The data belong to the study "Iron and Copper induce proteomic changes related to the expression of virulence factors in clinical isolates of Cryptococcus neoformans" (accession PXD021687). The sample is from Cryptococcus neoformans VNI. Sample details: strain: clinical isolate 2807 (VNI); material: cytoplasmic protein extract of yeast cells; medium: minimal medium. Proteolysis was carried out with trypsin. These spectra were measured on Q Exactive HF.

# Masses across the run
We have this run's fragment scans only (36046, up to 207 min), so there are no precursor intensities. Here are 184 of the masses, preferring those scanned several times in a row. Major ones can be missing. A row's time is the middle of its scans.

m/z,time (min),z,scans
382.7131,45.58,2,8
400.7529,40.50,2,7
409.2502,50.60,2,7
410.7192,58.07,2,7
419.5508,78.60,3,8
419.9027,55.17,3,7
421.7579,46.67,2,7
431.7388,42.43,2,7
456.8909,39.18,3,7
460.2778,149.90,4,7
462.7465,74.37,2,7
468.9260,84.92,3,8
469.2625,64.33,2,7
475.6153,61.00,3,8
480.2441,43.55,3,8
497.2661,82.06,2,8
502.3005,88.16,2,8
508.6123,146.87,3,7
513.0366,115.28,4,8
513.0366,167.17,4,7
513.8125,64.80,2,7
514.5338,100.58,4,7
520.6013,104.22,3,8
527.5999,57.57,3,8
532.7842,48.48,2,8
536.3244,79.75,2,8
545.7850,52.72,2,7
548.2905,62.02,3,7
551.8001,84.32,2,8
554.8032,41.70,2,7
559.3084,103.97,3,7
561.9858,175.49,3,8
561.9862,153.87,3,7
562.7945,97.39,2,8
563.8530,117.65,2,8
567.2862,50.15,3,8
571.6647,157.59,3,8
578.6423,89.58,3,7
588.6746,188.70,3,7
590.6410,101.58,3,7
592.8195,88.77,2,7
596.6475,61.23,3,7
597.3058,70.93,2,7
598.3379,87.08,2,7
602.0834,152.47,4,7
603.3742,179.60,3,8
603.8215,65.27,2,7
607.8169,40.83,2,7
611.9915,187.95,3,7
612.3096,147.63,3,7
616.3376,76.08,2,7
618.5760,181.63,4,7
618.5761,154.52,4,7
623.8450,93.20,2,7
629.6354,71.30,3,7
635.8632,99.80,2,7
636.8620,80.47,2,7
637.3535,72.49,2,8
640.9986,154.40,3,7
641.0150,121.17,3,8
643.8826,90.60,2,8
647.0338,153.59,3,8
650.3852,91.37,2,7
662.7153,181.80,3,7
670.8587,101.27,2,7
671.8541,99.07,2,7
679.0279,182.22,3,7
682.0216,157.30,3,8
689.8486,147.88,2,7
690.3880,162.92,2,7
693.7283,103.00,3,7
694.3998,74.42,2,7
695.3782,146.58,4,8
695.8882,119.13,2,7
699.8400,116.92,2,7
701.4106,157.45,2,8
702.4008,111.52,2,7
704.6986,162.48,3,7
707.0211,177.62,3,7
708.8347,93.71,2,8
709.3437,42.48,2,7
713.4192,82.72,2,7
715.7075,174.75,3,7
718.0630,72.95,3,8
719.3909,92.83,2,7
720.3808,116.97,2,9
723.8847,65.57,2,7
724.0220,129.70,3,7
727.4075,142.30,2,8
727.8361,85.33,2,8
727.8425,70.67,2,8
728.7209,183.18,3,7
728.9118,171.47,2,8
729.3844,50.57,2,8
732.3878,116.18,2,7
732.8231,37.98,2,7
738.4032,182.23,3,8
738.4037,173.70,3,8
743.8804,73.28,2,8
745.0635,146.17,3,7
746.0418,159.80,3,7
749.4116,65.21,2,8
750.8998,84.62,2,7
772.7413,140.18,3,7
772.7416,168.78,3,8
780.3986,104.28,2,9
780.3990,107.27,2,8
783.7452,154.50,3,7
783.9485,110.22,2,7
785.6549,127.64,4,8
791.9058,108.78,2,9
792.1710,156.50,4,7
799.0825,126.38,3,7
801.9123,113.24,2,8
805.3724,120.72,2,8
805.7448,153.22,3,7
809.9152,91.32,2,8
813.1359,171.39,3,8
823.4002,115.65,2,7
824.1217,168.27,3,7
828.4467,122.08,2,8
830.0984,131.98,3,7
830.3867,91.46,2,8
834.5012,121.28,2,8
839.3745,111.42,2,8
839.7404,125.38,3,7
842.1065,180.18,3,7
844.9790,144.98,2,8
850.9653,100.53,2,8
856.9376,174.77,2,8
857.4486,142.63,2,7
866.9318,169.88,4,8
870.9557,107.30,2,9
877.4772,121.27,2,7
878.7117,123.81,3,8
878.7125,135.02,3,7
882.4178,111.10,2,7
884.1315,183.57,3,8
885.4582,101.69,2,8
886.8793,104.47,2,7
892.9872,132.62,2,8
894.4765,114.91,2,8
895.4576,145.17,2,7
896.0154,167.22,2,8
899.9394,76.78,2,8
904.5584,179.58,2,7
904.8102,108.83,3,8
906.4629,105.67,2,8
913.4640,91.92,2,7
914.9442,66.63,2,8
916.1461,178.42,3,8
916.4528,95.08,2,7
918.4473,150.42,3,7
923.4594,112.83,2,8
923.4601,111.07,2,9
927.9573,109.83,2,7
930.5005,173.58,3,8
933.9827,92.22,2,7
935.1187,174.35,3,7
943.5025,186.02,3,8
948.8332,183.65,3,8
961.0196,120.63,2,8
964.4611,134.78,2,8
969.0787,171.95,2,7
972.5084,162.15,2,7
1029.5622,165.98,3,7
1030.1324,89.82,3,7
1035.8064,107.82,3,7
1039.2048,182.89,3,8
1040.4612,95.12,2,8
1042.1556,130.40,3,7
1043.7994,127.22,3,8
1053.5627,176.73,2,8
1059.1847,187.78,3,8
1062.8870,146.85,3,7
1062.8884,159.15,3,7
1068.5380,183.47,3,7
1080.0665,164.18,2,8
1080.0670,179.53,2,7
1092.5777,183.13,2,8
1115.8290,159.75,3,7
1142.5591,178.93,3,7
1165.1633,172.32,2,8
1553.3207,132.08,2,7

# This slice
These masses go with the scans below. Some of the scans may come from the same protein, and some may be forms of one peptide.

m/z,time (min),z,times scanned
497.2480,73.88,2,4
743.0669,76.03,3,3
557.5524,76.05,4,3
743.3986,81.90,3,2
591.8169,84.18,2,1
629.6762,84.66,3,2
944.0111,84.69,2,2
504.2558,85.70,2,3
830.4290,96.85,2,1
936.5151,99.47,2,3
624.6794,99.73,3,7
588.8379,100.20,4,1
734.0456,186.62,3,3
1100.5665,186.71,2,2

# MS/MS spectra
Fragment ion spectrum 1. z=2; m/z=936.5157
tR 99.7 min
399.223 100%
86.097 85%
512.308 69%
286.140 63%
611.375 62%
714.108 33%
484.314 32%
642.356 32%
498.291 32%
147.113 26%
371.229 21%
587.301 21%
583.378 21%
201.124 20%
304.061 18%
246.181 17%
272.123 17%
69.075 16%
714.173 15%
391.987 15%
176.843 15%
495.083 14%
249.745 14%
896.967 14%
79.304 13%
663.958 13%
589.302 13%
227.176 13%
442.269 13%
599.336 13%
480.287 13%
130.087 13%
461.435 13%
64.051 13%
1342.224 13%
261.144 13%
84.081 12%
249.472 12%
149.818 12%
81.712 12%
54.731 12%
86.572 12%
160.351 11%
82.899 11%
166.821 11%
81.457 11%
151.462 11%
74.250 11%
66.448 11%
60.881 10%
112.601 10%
Leading candidate: GDLILVSGASGFIASHTVK, probability 0.90
Protein: D-lactaldehyde dehydrogenase (CNAG_02182, J9VN11)
Interpreted peaks: 147.113 -> y_1 | 246.181 -> y_2 | 642.356 -> y_6 | 286.140 -> b_3 | 399.223 -> b_4 | 512.308 -> b_5 | 611.375 -> b_6 | 130.087 -> y_1-NH3 | 371.229 -> a_4 | 484.314 -> a_5 | 583.378 -> a_6 | 201.124 -> int. TV | 227.176 -> int. LI | 84.081 -> imm(K-NH3) | 86.097 -> imm(L/I)

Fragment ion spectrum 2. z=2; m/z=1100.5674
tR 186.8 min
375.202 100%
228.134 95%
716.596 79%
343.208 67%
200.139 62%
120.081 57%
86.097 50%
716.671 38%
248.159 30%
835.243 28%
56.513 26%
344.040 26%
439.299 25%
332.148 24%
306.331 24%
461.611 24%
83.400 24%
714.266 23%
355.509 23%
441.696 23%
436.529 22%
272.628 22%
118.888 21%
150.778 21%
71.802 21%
Leading candidate: NLFQGLGEFEYVLVDDITK, probability 0.60
Protein: D-lactaldehyde dehydrogenase (CNAG_02182, J9VN11), if the peptide is right
Interpreted peaks: 248.159 -> y_2 | 228.134 -> b_2 | 375.202 -> b_3 | 200.139 -> a_2 | 86.097 -> imm(L/I) | 120.081 -> imm(F)

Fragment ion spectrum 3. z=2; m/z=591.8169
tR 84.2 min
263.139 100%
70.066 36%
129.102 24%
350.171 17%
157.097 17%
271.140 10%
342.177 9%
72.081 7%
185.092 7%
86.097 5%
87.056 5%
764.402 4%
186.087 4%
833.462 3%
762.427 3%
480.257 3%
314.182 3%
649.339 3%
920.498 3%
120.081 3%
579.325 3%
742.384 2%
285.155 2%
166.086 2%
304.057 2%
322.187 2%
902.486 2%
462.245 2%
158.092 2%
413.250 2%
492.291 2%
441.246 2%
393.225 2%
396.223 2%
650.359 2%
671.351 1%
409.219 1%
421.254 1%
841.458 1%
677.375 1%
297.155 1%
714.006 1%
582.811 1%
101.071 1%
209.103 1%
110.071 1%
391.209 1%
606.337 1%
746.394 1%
Leading candidate: GVNAVAHLASPF, probability 0.99
Protein: D-lactaldehyde dehydrogenase (CNAG_02182, J9VN11)
Interpreted peaks: 166.086 -> y_1 | 263.139 -> y_2 | 350.171 -> y_3 | 671.351 -> y_6 | 742.384 -> y_7 | 841.458 -> y_8 | 157.097 -> b_2 | 271.140 -> b_3 | 342.177 -> b_4 | 441.246 -> b_5 | 649.339 -> b_7 | 762.427 -> b_8 | 833.462 -> b_9 | 920.498 -> b_10 | 902.486 -> b_10-H2O | 129.102 -> a_2 | 314.182 -> a_4 | 413.250 -> a_5 | 582.811 -> p-H2O²⁺ | 158.092 -> int. NA-CO | 185.092 -> int. SP | 186.087 -> int. NA | 209.103 -> int. AH | 285.155 -> int. VNA | 322.187 -> int. AHL | 393.225 -> int. AHLA | 409.219 -> int. HLAS | 421.254 -> int. VAHL | 70.066 -> imm(P) | 72.081 -> imm(V) | 86.097 -> imm(L/I) | 87.056 -> imm(N) | 110.071 -> imm(H) | 120.081 -> imm(F)

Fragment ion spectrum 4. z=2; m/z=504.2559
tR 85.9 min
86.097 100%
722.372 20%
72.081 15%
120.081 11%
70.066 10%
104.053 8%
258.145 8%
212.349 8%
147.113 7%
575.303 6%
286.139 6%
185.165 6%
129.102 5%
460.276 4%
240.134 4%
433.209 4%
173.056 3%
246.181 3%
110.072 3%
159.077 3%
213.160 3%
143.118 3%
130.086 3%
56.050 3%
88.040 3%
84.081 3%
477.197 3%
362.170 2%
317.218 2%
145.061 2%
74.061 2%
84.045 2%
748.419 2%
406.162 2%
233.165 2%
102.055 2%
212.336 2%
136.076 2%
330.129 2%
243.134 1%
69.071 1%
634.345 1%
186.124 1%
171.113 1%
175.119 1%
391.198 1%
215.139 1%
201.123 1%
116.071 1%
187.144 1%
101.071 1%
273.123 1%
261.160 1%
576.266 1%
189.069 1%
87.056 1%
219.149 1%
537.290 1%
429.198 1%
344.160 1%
Leading candidate: DGIFDE(me)AVK, probability 0.90
Protein: D-lactaldehyde dehydrogenase (CNAG_02182, J9VN11)
Interpreted peaks: 147.113 -> y_1 | 246.181 -> y_2 | 317.218 -> y_3 | 460.276 -> y_4 | 575.303 -> y_5 | 722.372 -> y_6 | 173.056 -> b_2 | 286.139 -> b_3 | 433.209 -> b_4 | 129.102 -> y_1-H2O | 130.086 -> y_1-NH3 | 88.040 -> a_1 | 145.061 -> a_2 | 258.145 -> a_3 | 143.118 -> int. GI-CO | 171.113 -> int. GI | 233.165 -> int. IF-CO | 261.160 -> int. IF | 330.129 -> int. DE(me)A | 406.162 -> int. FDE(me) | 429.198 -> int. DE(me)AV | 477.197 -> int. FDE(me)A | 72.081 -> imm(V) | 84.081 -> imm(K-NH3) | 86.097 -> imm(L/I) | 120.081 -> imm(F)

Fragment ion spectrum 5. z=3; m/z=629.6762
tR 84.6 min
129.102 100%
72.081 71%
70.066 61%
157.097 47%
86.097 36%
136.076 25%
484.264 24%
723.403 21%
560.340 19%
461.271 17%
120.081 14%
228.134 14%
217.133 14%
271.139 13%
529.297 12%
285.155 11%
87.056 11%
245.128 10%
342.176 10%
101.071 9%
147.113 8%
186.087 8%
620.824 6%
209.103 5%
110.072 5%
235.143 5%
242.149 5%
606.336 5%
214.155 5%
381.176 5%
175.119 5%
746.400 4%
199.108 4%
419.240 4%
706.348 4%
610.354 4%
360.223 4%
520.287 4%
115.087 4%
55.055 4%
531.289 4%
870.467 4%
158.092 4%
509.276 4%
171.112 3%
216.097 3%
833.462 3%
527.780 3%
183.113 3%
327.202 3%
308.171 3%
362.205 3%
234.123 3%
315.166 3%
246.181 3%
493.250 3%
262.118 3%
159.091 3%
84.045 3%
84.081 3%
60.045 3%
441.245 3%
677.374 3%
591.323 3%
Against scan 3, this peptide measures about 704.39 Da heavier. The peaks in common include that scan's b_2, b_3, b_4, b_5 and b_9. Shifted by that mass: scan 3's y_1 to 870.467 (y_7 here).
Leading candidate: GVNAVAHLASPFYVTNVK, probability 0.99
Protein: D-lactaldehyde dehydrogenase (CNAG_02182, J9VN11)
Interpreted peaks: 147.113 -> y_1 | 246.181 -> y_2 | 360.223 -> y_3 | 461.271 -> y_4 | 560.340 -> y_5 | 723.403 -> y_6 | 362.205 -> y_6²⁺ | 870.467 -> y_7 | 484.264 -> y_8²⁺ | 527.780 -> y_9²⁺ | 157.097 -> b_2 | 271.139 -> b_3 | 342.176 -> b_4 | 441.245 -> b_5 | 833.462 -> b_9 | 509.276 -> b_11²⁺ | 129.102 -> a_2 | 158.092 -> int. NA-CO | 171.112 -> int. AV | 186.087 -> int. NA | 209.103 -> int. AH | 216.097 -> int. TN | 217.133 -> int. PF-CO | 242.149 -> int. AVA | 245.128 -> int. PF | 285.155 -> int. VNA | 308.171 -> int. VAH | 315.166 -> int. VTN | 60.045 -> imm(S) | 70.066 -> imm(P) | 72.081 -> imm(V) | 84.081 -> imm(K-NH3) | 86.097 -> imm(L/I) | 87.056 -> imm(N) | 110.072 -> imm(H) | 120.081 -> imm(F) | 136.076 -> imm(Y)

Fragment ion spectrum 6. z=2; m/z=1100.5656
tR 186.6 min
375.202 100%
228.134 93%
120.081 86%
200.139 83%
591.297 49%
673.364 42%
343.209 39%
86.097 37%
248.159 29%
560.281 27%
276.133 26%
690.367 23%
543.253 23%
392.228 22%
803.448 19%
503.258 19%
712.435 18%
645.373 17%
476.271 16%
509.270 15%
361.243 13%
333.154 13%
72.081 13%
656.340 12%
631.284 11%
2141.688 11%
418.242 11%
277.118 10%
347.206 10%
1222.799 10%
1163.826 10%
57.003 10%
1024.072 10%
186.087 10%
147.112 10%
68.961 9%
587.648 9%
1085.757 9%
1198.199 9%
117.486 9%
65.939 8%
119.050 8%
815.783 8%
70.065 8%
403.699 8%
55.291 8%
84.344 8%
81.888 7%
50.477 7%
Leading candidate: NLFQGLGEFEYVLVDDITK, probability 0.99
Protein: D-lactaldehyde dehydrogenase (CNAG_02182, J9VN11)
Interpreted peaks: 147.112 -> y_1 | 248.159 -> y_2 | 361.243 -> y_3 | 476.271 -> y_4 | 591.297 -> y_5 | 690.367 -> y_6 | 803.448 -> y_7 | 228.134 -> b_2 | 375.202 -> b_3 | 503.258 -> b_4 | 560.281 -> b_5 | 673.364 -> b_6 | 543.253 -> b_5-NH3 | 656.340 -> b_6-NH3 | 200.139 -> a_2 | 347.206 -> a_3 | 645.373 -> a_6 | 186.087 -> int. QG | 276.133 -> int. FQ | 277.118 -> int. EF | 333.154 -> int. FQG | 72.081 -> imm(V) | 86.097 -> imm(L/I) | 120.081 -> imm(F)

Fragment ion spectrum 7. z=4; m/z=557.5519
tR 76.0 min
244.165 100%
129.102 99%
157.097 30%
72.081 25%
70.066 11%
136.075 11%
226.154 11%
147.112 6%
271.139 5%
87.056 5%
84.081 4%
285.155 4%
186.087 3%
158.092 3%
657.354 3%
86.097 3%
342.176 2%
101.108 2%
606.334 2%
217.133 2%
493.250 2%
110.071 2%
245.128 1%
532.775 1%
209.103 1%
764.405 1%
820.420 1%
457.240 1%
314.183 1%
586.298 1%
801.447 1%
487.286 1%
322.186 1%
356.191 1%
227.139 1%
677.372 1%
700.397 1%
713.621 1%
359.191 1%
Relative to scan 5, the neutral mass is about 340.17 Da heavier. The peaks in common include scan 5's b_2, b_3, b_4 and y_1. Moved by the same mass: scan 5's y_3 to 700.397 (y_6 here), y_4 to 801.447 (y_7 here).
Leading candidate: GVNAVAHLASPFYVTNVKDPK, probability 0.90
Protein: D-lactaldehyde dehydrogenase (CNAG_02182, J9VN11)
Interpreted peaks: 147.112 -> y_1 | 244.165 -> y_2 | 359.191 -> y_3 | 487.286 -> y_4 | 700.397 -> y_6 | 801.447 -> y_7 | 157.097 -> b_2 | 271.139 -> b_3 | 342.176 -> b_4 | 764.405 -> b_15²⁺ | 226.154 -> y_2-H2O | 227.139 -> y_2-NH3 | 129.102 -> a_2 | 314.183 -> a_4 | 158.092 -> int. NA-CO | 186.087 -> int. NA | 209.103 -> int. AH | 217.133 -> int. PF-CO | 245.128 -> int. PF | 285.155 -> int. VNA | 322.186 -> int. AHL | 356.191 -> int. NAVA | 457.240 -> int. NVKD | 70.066 -> imm(P) | 72.081 -> imm(V) | 84.081 -> imm(K-NH3) | 86.097 -> imm(L/I) | 87.056 -> imm(N) | 101.108 -> imm(K) | 110.071 -> imm(H) | 136.075 -> imm(Y)

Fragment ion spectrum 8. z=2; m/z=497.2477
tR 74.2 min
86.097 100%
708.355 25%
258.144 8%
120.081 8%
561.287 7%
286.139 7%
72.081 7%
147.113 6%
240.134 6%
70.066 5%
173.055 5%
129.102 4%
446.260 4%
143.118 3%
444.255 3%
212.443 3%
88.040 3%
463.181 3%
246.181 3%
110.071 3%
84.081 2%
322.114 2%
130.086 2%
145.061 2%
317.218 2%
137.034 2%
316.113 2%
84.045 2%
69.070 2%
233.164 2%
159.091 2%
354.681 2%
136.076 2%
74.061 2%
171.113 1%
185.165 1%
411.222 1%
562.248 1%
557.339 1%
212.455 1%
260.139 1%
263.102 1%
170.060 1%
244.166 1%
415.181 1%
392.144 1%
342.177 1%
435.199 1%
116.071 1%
Compared with scan 4, the neutral mass is about 14.02 Da lighter. Recurring here: scan 4's b_2, b_3, y_1, y_2 and y_3. Shifted by that mass: that scan's y_4 to 446.260, y_5 to 561.287, y_6 to 708.355.
Leading candidate: DGIFDEAVK, probability 0.99
Protein: D-lactaldehyde dehydrogenase (CNAG_02182, J9VN11)
Interpreted peaks: 147.113 -> y_1 | 246.181 -> y_2 | 317.218 -> y_3 | 446.260 -> y_4 | 561.287 -> y_5 | 708.355 -> y_6 | 354.681 -> y_6²⁺ | 411.222 -> y_7²⁺ | 173.055 -> b_2 | 286.139 -> b_3 | 129.102 -> y_1-H2O | 130.086 -> y_1-NH3 | 88.040 -> a_1 | 145.061 -> a_2 | 258.144 -> a_3 | 143.118 -> int. GI-CO | 171.113 -> int. GI | 263.102 -> int. FD | 316.113 -> int. DEA | 392.144 -> int. FDE | 415.181 -> int. DEAV | 463.181 -> int. FDEA | 72.081 -> imm(V) | 84.045 -> imm(E-H2O) | 84.081 -> imm(K-NH3) | 86.097 -> imm(L/I) | 120.081 -> imm(F)

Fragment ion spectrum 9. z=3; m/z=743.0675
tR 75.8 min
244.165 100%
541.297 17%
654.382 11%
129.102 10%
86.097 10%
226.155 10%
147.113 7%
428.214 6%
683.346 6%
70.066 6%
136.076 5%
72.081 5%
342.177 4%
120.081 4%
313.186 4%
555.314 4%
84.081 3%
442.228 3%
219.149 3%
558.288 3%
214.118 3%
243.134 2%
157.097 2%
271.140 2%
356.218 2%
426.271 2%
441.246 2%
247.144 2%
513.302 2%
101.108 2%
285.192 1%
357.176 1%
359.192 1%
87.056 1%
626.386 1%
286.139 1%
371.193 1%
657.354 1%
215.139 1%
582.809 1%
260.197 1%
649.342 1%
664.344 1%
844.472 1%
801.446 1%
Same neutral mass as scan 7, at another charge and at about the same time. The peaks in common include that scan's b_2, b_3, b_4, y_1, y_2, y_3 and y_7.
Leading candidate: GVNAVAHLASPFYVTNVKDPK, probability 0.99
Protein: D-lactaldehyde dehydrogenase (CNAG_02182, J9VN11)
Interpreted peaks: 147.113 -> y_1 | 244.165 -> y_2 | 359.192 -> y_3 | 801.446 -> y_7 | 157.097 -> b_2 | 271.140 -> b_3 | 342.177 -> b_4 | 441.246 -> b_5 | 649.342 -> b_7 | 582.809 -> b_12²⁺ | 664.344 -> b_13²⁺ | 226.155 -> y_2-H2O | 129.102 -> a_2 | 214.118 -> int. VN | 70.066 -> imm(P) | 72.081 -> imm(V) | 84.081 -> imm(K-NH3) | 86.097 -> imm(L/I) | 87.056 -> imm(N) | 101.108 -> imm(K) | 120.081 -> imm(F) | 136.076 -> imm(Y)

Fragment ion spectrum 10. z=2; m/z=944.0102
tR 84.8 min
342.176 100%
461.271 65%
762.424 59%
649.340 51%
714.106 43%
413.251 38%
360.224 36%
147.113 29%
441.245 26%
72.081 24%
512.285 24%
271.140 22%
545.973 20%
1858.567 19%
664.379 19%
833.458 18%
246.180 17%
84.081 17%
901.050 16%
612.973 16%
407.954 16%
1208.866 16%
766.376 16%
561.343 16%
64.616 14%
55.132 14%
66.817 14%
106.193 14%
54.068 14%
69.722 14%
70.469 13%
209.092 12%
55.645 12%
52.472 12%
Same neutral mass as scan 5, in a different charge state and at about the same time. The peaks in common include that scan's b_3, b_4, b_5, b_9, y_1, y_2, y_3 and y_4.
Leading candidate: GVNAVAHLASPFYVTNVK, probability 0.99
Protein: D-lactaldehyde dehydrogenase (CNAG_02182, J9VN11)
Interpreted peaks: 147.113 -> y_1 | 246.180 -> y_2 | 360.224 -> y_3 | 461.271 -> y_4 | 271.140 -> b_3 | 342.176 -> b_4 | 441.245 -> b_5 | 512.285 -> b_6 | 649.340 -> b_7 | 762.424 -> b_8 | 833.458 -> b_9 | 413.251 -> a_5 | 72.081 -> imm(V) | 84.081 -> imm(K-NH3)

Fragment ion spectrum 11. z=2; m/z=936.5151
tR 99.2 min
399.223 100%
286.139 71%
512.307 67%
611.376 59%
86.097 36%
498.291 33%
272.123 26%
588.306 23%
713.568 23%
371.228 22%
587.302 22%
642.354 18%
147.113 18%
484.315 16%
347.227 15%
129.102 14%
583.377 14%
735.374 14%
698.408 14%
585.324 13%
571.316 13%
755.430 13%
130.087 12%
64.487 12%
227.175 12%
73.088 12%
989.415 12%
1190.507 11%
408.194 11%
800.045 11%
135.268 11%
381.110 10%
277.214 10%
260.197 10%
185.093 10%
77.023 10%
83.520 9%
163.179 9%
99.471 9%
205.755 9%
The same precursor as scan 1 and at about the same time. Recurring here: scan 1's b_3, b_4, b_5, b_6, y_1 and y_6.
Leading candidate: GDLILVSGASGFIASHTVK, probability 0.99
Protein: D-lactaldehyde dehydrogenase (CNAG_02182, J9VN11)
Interpreted peaks: 147.113 -> y_1 | 347.227 -> y_3 | 571.316 -> y_5 | 642.354 -> y_6 | 286.139 -> b_3 | 399.223 -> b_4 | 512.307 -> b_5 | 611.376 -> b_6 | 698.408 -> b_7 | 755.430 -> b_8 | 129.102 -> y_1-H2O | 130.087 -> y_1-NH3 | 371.228 -> a_4 | 484.315 -> a_5 | 583.377 -> a_6 | 227.175 -> int. LI | 86.097 -> imm(L/I)

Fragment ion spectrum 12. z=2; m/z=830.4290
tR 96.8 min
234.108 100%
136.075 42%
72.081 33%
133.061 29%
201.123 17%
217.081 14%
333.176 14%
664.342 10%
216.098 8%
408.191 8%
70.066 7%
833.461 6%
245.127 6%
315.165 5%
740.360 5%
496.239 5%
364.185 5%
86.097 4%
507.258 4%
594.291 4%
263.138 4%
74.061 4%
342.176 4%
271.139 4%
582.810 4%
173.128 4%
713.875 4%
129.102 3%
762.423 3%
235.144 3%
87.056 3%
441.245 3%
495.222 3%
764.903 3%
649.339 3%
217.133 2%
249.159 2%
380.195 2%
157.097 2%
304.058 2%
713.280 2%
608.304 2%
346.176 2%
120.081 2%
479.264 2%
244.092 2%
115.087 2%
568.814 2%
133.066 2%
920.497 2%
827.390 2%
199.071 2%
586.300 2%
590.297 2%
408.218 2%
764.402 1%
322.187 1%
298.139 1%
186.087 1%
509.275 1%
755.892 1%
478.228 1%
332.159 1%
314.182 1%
Compared with scan 10, this peptide measures about 227.16 Da lighter. Shared peaks include that scan's b_3, b_4, b_5, b_7, b_8 and b_9. Shifted by that mass: scan 10's y_3 to 133.061 (y_1 here), y_4 to 234.108 (y_2 here).
Leading candidate: GVNAVAHLASPFYVTN, probability 0.99
Protein: D-lactaldehyde dehydrogenase (CNAG_02182, J9VN11)
Interpreted peaks: 133.061 -> y_1 | 234.108 -> y_2 | 333.176 -> y_3 | 496.239 -> y_4 | 740.360 -> y_6 | 827.390 -> y_7 | 157.097 -> b_2 | 271.139 -> b_3 | 342.176 -> b_4 | 441.245 -> b_5 | 649.339 -> b_7 | 762.423 -> b_8 | 833.461 -> b_9 | 920.497 -> b_10 | 509.275 -> b_11²⁺ | 582.810 -> b_12²⁺ | 664.342 -> b_13²⁺ | 713.875 -> b_14²⁺ | 764.402 -> b_15²⁺ | 216.098 -> y_2-H2O | 217.081 -> y_2-NH3 | 315.165 -> y_3-H2O | 478.228 -> y_4-H2O | 755.892 -> b_15-NH3²⁺ | 129.102 -> a_2 | 314.182 -> a_4 | 173.128 -> int. VT-CO | 186.087 -> int. NA | 201.123 -> int. VT | 217.133 -> int. PF-CO | 235.144 -> int. YV-CO | 245.127 -> int. PF | 263.138 -> int. YV | 322.187 -> int. AHL | 332.159 -> int. SPF | 346.176 -> int. YVT-H2O | 364.185 -> int. YVT | 408.191 -> int. PFY | 495.222 -> int. SPFY | 507.258 -> int. PFYV | 608.304 -> int. PFYVT | 70.066 -> imm(P) | 72.081 -> imm(V) | 74.061 -> imm(T) | 86.097 -> imm(L/I) | 87.056 -> imm(N) | 120.081 -> imm(F) | 136.075 -> imm(Y)

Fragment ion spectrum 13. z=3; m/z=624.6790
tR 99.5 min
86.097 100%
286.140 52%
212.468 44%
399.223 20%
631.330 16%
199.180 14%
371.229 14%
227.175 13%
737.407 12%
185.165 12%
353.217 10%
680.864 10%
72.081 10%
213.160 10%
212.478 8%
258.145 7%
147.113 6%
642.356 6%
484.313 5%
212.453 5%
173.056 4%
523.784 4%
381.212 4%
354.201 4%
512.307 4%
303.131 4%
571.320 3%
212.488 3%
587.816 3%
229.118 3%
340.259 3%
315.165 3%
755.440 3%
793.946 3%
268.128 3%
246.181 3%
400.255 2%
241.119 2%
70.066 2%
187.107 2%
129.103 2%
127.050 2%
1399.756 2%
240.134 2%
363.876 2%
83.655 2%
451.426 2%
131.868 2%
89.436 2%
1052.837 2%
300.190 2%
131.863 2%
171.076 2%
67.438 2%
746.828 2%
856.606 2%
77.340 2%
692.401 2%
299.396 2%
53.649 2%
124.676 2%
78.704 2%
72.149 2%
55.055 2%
Same neutral mass as scan 11, at another charge and at about the same time. Shared peaks include scan 11's b_3, b_4, b_5, y_1, y_5 and y_6.
Leading candidate: GDLILVSGASGFIASHTVK, probability 0.99
Protein: D-lactaldehyde dehydrogenase (CNAG_02182, J9VN11)
Interpreted peaks: 147.113 -> y_1 | 246.181 -> y_2 | 571.320 -> y_5 | 642.356 -> y_6 | 523.784 -> y_10²⁺ | 587.816 -> y_12²⁺ | 631.330 -> y_13²⁺ | 680.864 -> y_14²⁺ | 737.407 -> y_15²⁺ | 793.946 -> y_16²⁺ | 173.056 -> b_2 | 286.140 -> b_3 | 399.223 -> b_4 | 512.307 -> b_5 | 129.103 -> y_1-H2O | 268.128 -> b_3-H2O | 381.212 -> b_4-H2O | 258.145 -> a_3 | 371.229 -> a_4 | 484.313 -> a_5 | 185.165 -> int. LV-CO | 187.107 -> int. VS | 199.180 -> int. LI-CO | 213.160 -> int. LV | 227.175 -> int. LI | 229.118 -> int. DL | 300.190 -> int. LVS | 303.131 -> int. SGAS | 315.165 -> int. VSGA | 340.259 -> int. LIL | 72.081 -> imm(V) | 86.097 -> imm(L/I)

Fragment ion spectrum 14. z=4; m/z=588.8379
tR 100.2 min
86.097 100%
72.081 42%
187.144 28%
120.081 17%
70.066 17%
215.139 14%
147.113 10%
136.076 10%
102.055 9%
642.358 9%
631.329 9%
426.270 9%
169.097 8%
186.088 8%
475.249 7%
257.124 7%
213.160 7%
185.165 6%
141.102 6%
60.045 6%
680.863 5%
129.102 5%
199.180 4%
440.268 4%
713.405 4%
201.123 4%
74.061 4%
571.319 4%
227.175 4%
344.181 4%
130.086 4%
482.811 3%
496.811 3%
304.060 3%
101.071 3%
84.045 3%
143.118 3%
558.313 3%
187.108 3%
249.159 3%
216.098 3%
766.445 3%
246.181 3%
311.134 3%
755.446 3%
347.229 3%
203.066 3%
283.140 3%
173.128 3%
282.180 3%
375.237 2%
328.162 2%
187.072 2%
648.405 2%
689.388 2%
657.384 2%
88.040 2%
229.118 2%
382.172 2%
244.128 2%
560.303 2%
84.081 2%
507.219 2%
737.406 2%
Compared with scan 1, this peptide measures about 480.31 Da heavier. The peaks in common include that scan's y_1, y_2 and y_6. Moved by the same mass: scan 1's b_3 to 766.445 (b_8 here).
Leading candidate: PAIAKGDLILVSGASGFIASHTVK, probability 0.99
Protein: D-lactaldehyde dehydrogenase (CNAG_02182, J9VN11)
Interpreted peaks: 147.113 -> y_1 | 74.061 -> y_1²⁺ | 246.181 -> y_2 | 347.229 -> y_3 | 571.319 -> y_5 | 642.358 -> y_6 | 755.446 -> y_7 | 631.329 -> y_13²⁺ | 680.863 -> y_14²⁺ | 737.406 -> y_15²⁺ | 169.097 -> b_2 | 282.180 -> b_3 | 766.445 -> b_8 | 440.268 -> b_9²⁺ | 496.811 -> b_10²⁺ | 129.102 -> y_1-H2O | 130.086 -> y_1-NH3 | 141.102 -> a_2 | 173.128 -> int. TV-CO | 185.165 -> int. LV-CO | 187.108 -> int. VS | 199.180 -> int. LI-CO | 201.123 -> int. TV | 213.160 -> int. LV | 216.098 -> int. SGA | 227.175 -> int. LI | 229.118 -> int. DL | 244.128 -> int. VSG | 60.045 -> imm(S) | 70.066 -> imm(P) | 72.081 -> imm(V) | 84.081 -> imm(K-NH3) | 86.097 -> imm(L/I) | 88.040 -> imm(D) | 120.081 -> imm(F)

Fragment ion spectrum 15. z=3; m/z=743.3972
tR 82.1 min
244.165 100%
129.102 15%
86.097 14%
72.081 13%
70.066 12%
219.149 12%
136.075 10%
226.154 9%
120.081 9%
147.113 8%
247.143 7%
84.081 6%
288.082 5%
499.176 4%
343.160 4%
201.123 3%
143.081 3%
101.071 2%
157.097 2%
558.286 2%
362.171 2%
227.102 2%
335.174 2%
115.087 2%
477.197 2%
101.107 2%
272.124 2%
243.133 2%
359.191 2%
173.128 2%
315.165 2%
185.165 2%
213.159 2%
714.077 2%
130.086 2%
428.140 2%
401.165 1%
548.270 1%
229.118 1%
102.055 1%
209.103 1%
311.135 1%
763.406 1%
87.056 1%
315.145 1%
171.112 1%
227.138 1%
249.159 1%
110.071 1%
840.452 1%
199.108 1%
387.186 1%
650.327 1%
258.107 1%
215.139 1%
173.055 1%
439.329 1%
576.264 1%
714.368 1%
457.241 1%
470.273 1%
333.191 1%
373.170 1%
Relative to scan 9, the neutral mass is about 0.99 Da heavier. The peaks in common include scan 9's b_2, y_1, y_2 and y_3. Moved by the same mass: scan 9's b_3 to 272.124, b_4 to 343.160, b_7 to 650.327.
Leading candidate: GVN(deam)AVAHLASPFYVTNVKDPK, probability 0.90
Protein: D-lactaldehyde dehydrogenase (CNAG_02182, J9VN11)
Interpreted peaks: 147.113 -> y_1 | 244.165 -> y_2 | 359.191 -> y_3 | 157.097 -> b_2 | 272.124 -> b_3 | 343.160 -> b_4 | 650.327 -> b_7 | 763.406 -> b_8 | 714.368 -> b_14²⁺ | 130.086 -> y_1-NH3 | 226.154 -> y_2-H2O | 227.138 -> y_2-NH3 | 129.102 -> a_2 | 315.165 -> a_4 | 171.112 -> int. AV | 173.128 -> int. VT-CO | 201.123 -> int. VT | 209.103 -> int. AH | 457.241 -> int. NVKD | 70.066 -> imm(P) | 72.081 -> imm(V) | 84.081 -> imm(K-NH3) | 86.097 -> imm(L/I) | 87.056 -> imm(N) | 101.107 -> imm(K) | 110.071 -> imm(H) | 120.081 -> imm(F) | 136.075 -> imm(Y)

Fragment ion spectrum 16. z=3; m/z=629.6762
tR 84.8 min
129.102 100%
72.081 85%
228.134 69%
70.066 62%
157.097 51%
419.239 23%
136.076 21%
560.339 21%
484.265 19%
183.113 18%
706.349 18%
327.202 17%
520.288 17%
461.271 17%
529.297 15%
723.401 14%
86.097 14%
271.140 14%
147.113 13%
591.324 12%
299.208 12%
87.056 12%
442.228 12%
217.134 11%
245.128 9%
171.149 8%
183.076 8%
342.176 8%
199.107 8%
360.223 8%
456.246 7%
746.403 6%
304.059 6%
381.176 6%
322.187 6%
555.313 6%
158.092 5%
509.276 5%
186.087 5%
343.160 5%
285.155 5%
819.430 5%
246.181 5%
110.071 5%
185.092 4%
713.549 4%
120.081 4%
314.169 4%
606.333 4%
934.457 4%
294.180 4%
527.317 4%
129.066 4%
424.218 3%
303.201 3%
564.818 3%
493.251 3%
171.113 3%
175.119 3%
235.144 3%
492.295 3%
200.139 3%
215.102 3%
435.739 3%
Same precursor as scan 5 and at about the same time. Recurring here: scan 5's b_11²⁺, y_1, y_2, y_3, y_4, y_5, y_6 and y_8²⁺.
Leading candidate: GVNAVAHLASPFYVTNVK, probability 0.99
Protein: D-lactaldehyde dehydrogenase (CNAG_02182, J9VN11)
Interpreted peaks: 147.113 -> y_1 | 246.181 -> y_2 | 360.223 -> y_3 | 461.271 -> y_4 | 560.339 -> y_5 | 723.401 -> y_6 | 435.739 -> y_7²⁺ | 484.265 -> y_8²⁺ | 157.097 -> b_2 | 271.140 -> b_3 | 342.176 -> b_4 | 509.276 -> b_11²⁺ | 424.218 -> b_5-NH3 | 129.102 -> a_2 | 158.092 -> int. NA-CO | 171.113 -> int. AV | 185.092 -> int. SP | 186.087 -> int. NA | 217.134 -> int. PF-CO | 245.128 -> int. PF | 285.155 -> int. VNA | 322.187 -> int. AHL | 70.066 -> imm(P) | 72.081 -> imm(V) | 86.097 -> imm(L/I) | 87.056 -> imm(N) | 110.071 -> imm(H) | 120.081 -> imm(F) | 136.076 -> imm(Y)

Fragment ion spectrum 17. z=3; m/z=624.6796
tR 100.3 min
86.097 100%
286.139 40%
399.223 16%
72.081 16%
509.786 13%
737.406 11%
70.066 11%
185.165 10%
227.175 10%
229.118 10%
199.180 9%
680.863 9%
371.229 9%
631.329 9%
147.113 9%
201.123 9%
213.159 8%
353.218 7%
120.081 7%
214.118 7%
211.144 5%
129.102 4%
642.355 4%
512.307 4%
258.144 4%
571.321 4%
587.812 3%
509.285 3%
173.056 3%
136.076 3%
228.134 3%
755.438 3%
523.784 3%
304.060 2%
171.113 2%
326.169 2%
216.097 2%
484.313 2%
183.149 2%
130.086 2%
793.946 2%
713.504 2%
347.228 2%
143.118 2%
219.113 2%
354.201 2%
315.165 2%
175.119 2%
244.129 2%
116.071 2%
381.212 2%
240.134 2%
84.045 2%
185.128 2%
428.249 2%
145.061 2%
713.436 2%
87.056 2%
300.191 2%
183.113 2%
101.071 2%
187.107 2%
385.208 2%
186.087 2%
Same neutral mass as scan 1, at another charge. Recurring here: that scan's b_3, b_4, b_5, y_1 and y_6.
Leading candidate: GDLILVSGASGFIASHTVK, probability 0.99
Protein: D-lactaldehyde dehydrogenase (CNAG_02182, J9VN11)
Interpreted peaks: 147.113 -> y_1 | 347.228 -> y_3 | 571.321 -> y_5 | 642.355 -> y_6 | 523.784 -> y_10²⁺ | 587.812 -> y_12²⁺ | 631.329 -> y_13²⁺ | 680.863 -> y_14²⁺ | 737.406 -> y_15²⁺ | 793.946 -> y_16²⁺ | 173.056 -> b_2 | 286.139 -> b_3 | 399.223 -> b_4 | 512.307 -> b_5 | 129.102 -> y_1-H2O | 130.086 -> y_1-NH3 | 381.212 -> b_4-H2O | 145.061 -> a_2 | 258.144 -> a_3 | 371.229 -> a_4 | 484.313 -> a_5 | 183.113 -> int. TV-H2O | 185.128 -> int. IA | 185.165 -> int. LV-CO | 187.107 -> int. VS | 199.180 -> int. LI-CO | 201.123 -> int. TV | 213.159 -> int. LV | 216.097 -> int. SGA | 227.175 -> int. LI | 229.118 -> int. DL | 244.129 -> int. VSG | 300.191 -> int. LVS | 315.165 -> int. VSGA | 72.081 -> imm(V) | 86.097 -> imm(L/I) | 120.081 -> imm(F)

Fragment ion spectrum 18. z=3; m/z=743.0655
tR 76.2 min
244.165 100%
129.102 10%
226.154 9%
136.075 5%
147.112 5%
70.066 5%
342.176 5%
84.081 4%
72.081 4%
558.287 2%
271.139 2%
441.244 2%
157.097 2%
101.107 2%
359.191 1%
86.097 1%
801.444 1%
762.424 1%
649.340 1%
Same neutral mass as scan 7, in a different charge state and at about the same time. Recurring here: scan 7's b_2, b_3, b_4, y_1, y_2, y_3 and y_7.
Leading candidate: GVNAVAHLASPFYVTNVKDPK, probability 0.99
Protein: D-lactaldehyde dehydrogenase (CNAG_02182, J9VN11)
Interpreted peaks: 147.112 -> y_1 | 244.165 -> y_2 | 359.191 -> y_3 | 801.444 -> y_7 | 157.097 -> b_2 | 271.139 -> b_3 | 342.176 -> b_4 | 441.244 -> b_5 | 649.340 -> b_7 | 762.424 -> b_8 | 226.154 -> y_2-H2O | 129.102 -> a_2 | 70.066 -> imm(P) | 72.081 -> imm(V) | 84.081 -> imm(K-NH3) | 86.097 -> imm(L/I) | 101.107 -> imm(K) | 136.075 -> imm(Y)

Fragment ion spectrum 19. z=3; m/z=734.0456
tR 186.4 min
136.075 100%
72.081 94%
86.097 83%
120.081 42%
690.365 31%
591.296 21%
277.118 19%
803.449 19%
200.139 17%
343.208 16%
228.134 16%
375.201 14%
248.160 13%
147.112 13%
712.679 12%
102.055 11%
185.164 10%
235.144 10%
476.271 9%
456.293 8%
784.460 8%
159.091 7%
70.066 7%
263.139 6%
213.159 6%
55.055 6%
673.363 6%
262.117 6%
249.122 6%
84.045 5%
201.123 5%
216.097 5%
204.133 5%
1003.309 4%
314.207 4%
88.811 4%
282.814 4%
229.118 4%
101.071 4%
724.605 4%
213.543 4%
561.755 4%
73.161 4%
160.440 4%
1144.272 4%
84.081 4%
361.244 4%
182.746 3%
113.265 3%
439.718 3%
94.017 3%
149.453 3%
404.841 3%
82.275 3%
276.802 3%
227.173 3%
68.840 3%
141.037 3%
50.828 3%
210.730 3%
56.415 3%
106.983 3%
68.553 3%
The same neutral mass as scan 6, at another charge and at about the same time. Recurring here: that scan's b_6, y_1, y_2, y_3, y_4, y_5, y_6 and y_7.
Leading candidate: NLFQGLGEFEYVLVDDITK, probability 0.99
Protein: D-lactaldehyde dehydrogenase (CNAG_02182, J9VN11)
Interpreted peaks: 147.112 -> y_1 | 248.160 -> y_2 | 361.244 -> y_3 | 476.271 -> y_4 | 591.296 -> y_5 | 690.365 -> y_6 | 803.449 -> y_7 | 228.134 -> b_2 | 375.201 -> b_3 | 673.363 -> b_6 | 200.139 -> a_2 | 185.164 -> int. VL-CO | 201.123 -> int. DI-CO | 213.159 -> int. VL | 229.118 -> int. DI | 235.144 -> int. YV-CO | 249.122 -> int. EF-CO | 263.139 -> int. YV | 277.118 -> int. EF | 72.081 -> imm(V) | 84.045 -> imm(E-H2O) | 84.081 -> imm(K-NH3) | 86.097 -> imm(L/I) | 101.071 -> imm(Q) | 102.055 -> imm(E) | 120.081 -> imm(F) | 136.075 -> imm(Y)

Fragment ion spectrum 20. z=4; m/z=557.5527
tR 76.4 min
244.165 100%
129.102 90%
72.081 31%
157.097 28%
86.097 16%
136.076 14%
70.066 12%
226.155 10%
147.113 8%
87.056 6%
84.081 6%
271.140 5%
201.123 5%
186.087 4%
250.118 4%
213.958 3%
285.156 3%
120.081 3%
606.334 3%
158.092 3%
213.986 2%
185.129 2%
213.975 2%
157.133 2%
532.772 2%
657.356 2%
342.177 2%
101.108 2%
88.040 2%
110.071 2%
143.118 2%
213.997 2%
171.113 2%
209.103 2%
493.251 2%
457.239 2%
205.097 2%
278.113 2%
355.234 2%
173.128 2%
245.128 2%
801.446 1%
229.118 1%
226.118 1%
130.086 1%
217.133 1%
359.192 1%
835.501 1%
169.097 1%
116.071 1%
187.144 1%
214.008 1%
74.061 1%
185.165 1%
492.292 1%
The same neutral mass as scan 9, in a different charge state. Shared peaks include scan 9's b_2, b_3, b_4, y_1, y_2, y_3 and y_7.
Leading candidate: GVNAVAHLASPFYVTNVKDPK, probability 0.90
Protein: D-lactaldehyde dehydrogenase (CNAG_02182, J9VN11)
Interpreted peaks: 147.113 -> y_1 | 74.061 -> y_1²⁺ | 244.165 -> y_2 | 359.192 -> y_3 | 801.446 -> y_7 | 157.097 -> b_2 | 271.140 -> b_3 | 342.177 -> b_4 | 130.086 -> y_1-NH3 | 226.155 -> y_2-H2O | 129.102 -> a_2 | 143.118 -> int. AV-CO | 157.133 -> int. LA-CO | 158.092 -> int. NA-CO | 171.113 -> int. AV | 173.128 -> int. VT-CO | 185.129 -> int. LA | 186.087 -> int. NA | 201.123 -> int. VT | 209.103 -> int. AH | 217.133 -> int. PF-CO | 245.128 -> int. PF | 285.156 -> int. VNA | 457.239 -> int. NVKD | 70.066 -> imm(P) | 72.081 -> imm(V) | 84.081 -> imm(K-NH3) | 86.097 -> imm(L/I) | 87.056 -> imm(N) | 88.040 -> imm(D) | 101.108 -> imm(K) | 110.071 -> imm(H) | 120.081 -> imm(F) | 136.076 -> imm(Y)

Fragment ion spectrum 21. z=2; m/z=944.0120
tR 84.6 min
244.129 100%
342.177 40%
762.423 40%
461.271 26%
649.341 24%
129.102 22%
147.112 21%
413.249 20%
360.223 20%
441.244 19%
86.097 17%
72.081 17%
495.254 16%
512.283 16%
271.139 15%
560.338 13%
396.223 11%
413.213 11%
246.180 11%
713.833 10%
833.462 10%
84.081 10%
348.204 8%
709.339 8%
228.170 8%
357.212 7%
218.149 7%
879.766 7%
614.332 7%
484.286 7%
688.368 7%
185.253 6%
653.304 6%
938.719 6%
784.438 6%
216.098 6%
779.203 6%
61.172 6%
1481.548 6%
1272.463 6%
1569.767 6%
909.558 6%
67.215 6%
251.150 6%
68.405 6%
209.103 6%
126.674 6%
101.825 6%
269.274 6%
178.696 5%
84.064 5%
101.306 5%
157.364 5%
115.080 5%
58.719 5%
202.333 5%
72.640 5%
Same neutral mass as scan 5, in a different charge state and at about the same time. The peaks in common include scan 5's b_4, b_5, b_9, y_1, y_2, y_3, y_4 and y_5.
Leading candidate: GVNAVAHLASPFYVTNVK, probability 0.99
Protein: D-lactaldehyde dehydrogenase (CNAG_02182, J9VN11)
Interpreted peaks: 147.112 -> y_1 | 246.180 -> y_2 | 360.223 -> y_3 | 461.271 -> y_4 | 560.338 -> y_5 | 688.368 -> y_12²⁺ | 271.139 -> b_3 | 342.177 -> b_4 | 441.244 -> b_5 | 512.283 -> b_6 | 649.341 -> b_7 | 762.423 -> b_8 | 833.462 -> b_9 | 228.170 -> y_2-H2O | 495.254 -> b_6-NH3 | 129.102 -> a_2 | 413.249 -> a_5 | 484.286 -> a_6 | 209.103 -> int. AH | 216.098 -> int. TN | 251.150 -> int. HL | 72.081 -> imm(V) | 84.081 -> imm(K-NH3) | 86.097 -> imm(L/I)

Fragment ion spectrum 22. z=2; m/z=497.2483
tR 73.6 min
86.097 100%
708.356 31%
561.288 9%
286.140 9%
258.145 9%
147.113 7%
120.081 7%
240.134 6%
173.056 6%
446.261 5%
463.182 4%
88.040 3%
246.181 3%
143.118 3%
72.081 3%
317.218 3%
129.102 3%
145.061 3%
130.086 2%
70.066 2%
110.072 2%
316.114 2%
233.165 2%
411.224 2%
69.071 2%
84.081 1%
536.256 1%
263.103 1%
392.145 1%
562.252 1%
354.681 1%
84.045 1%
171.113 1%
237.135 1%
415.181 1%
The same precursor as scan 8. Shared peaks include scan 8's y_1, y_2, y_3, y_4, y_5, y_6, y_6²⁺ and y_7²⁺.
Leading candidate: DGIFDEAVK, probability 0.99
Protein: D-lactaldehyde dehydrogenase (CNAG_02182, J9VN11)
Interpreted peaks: 147.113 -> y_1 | 246.181 -> y_2 | 317.218 -> y_3 | 446.261 -> y_4 | 561.288 -> y_5 | 708.356 -> y_6 | 354.681 -> y_6²⁺ | 411.224 -> y_7²⁺ | 173.056 -> b_2 | 286.140 -> b_3 | 129.102 -> y_1-H2O | 130.086 -> y_1-NH3 | 88.040 -> a_1 | 145.061 -> a_2 | 258.145 -> a_3 | 143.118 -> int. GI-CO | 171.113 -> int. GI | 263.103 -> int. FD | 316.114 -> int. DEA | 392.145 -> int. FDE | 415.181 -> int. DEAV | 463.182 -> int. FDEA | 72.081 -> imm(V) | 84.045 -> imm(E-H2O) | 84.081 -> imm(K-NH3) | 86.097 -> imm(L/I) | 120.081 -> imm(F)

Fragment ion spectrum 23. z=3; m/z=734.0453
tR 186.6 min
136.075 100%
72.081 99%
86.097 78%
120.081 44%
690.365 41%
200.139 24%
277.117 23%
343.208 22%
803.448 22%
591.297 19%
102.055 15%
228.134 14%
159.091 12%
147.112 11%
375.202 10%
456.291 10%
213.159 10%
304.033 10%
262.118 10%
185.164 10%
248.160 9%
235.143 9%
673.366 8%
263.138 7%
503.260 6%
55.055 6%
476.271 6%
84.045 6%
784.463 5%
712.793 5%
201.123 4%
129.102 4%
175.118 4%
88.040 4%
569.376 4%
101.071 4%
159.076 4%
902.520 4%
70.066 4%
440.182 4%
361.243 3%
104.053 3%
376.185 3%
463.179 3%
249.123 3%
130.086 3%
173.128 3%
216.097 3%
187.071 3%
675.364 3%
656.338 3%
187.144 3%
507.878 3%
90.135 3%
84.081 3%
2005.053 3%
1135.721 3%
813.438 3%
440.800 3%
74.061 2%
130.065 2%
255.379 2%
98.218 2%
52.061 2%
The same precursor as scan 19 and at about the same time. Shared peaks include that scan's b_6, y_1, y_2, y_3, y_4, y_5, y_6 and y_7.
Leading candidate: NLFQGLGEFEYVLVDDITK, probability 0.99
Protein: D-lactaldehyde dehydrogenase (CNAG_02182, J9VN11)
Interpreted peaks: 147.112 -> y_1 | 74.061 -> y_1²⁺ | 248.160 -> y_2 | 361.243 -> y_3 | 476.271 -> y_4 | 591.297 -> y_5 | 690.365 -> y_6 | 803.448 -> y_7 | 902.520 -> y_8 | 228.134 -> b_2 | 375.202 -> b_3 | 503.260 -> b_4 | 673.366 -> b_6 | 129.102 -> y_1-H2O | 130.086 -> y_1-NH3 | 656.338 -> b_6-NH3 | 200.139 -> a_2 | 159.076 -> int. GE-CO | 185.164 -> int. VL-CO | 187.071 -> int. GE | 213.159 -> int. VL | 235.143 -> int. YV-CO | 249.123 -> int. EF-CO | 263.138 -> int. YV | 277.117 -> int. EF | 440.182 -> int. FEY | 463.179 -> int. GEFE | 72.081 -> imm(V) | 84.045 -> imm(E-H2O) | 84.081 -> imm(K-NH3) | 86.097 -> imm(L/I) | 88.040 -> imm(D) | 101.071 -> imm(Q) | 102.055 -> imm(E) | 120.081 -> imm(F) | 136.075 -> imm(Y)

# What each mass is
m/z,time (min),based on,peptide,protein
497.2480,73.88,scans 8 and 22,DGIFDEAVK,D-lactaldehyde dehydrogenase (J9VN11)
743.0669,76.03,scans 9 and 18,GVNAVAHLASPFYVTNVKDPK,D-lactaldehyde dehydrogenase (J9VN11)
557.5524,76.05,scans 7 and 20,GVNAVAHLASPFYVTNVKDPK,D-lactaldehyde dehydrogenase (J9VN11)
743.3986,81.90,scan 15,GVN(deam)AVAHLASPFYVTNVKDPK,D-lactaldehyde dehydrogenase (J9VN11)
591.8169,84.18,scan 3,GVNAVAHLASPF,D-lactaldehyde dehydrogenase (J9VN11)
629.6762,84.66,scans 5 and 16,GVNAVAHLASPFYVTNVK,D-lactaldehyde dehydrogenase (J9VN11)
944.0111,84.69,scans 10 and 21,GVNAVAHLASPFYVTNVK,D-lactaldehyde dehydrogenase (J9VN11)
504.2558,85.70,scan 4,DGIFDE(me)AVK,D-lactaldehyde dehydrogenase (J9VN11)
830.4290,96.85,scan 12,GVNAVAHLASPFYVTN,D-lactaldehyde dehydrogenase (J9VN11)
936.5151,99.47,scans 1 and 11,GDLILVSGASGFIASHTVK,D-lactaldehyde dehydrogenase (J9VN11)
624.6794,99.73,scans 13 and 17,GDLILVSGASGFIASHTVK,D-lactaldehyde dehydrogenase (J9VN11)
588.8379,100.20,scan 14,PAIAKGDLILVSGASGFIASHTVK,D-lactaldehyde dehydrogenase (J9VN11)
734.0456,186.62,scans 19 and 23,NLFQGLGEFEYVLVDDITK,D-lactaldehyde dehydrogenase (J9VN11)
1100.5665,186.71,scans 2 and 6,NLFQGLGEFEYVLVDDITK,D-lactaldehyde dehydrogenase (J9VN11)

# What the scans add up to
- Scans 1, 3, 4, 5, 6, 7, 8, 9, 10, 11, 12, 13, 14, 15, 16, 17, 18, 19, 20, 21, 22 and 23: 8 peptides of D-lactaldehyde dehydrogenase (CNAG_02182, J9VN11). These scans cover residues 2-25 and 49-97 of its 346 residues. Scan 2 may belong here too.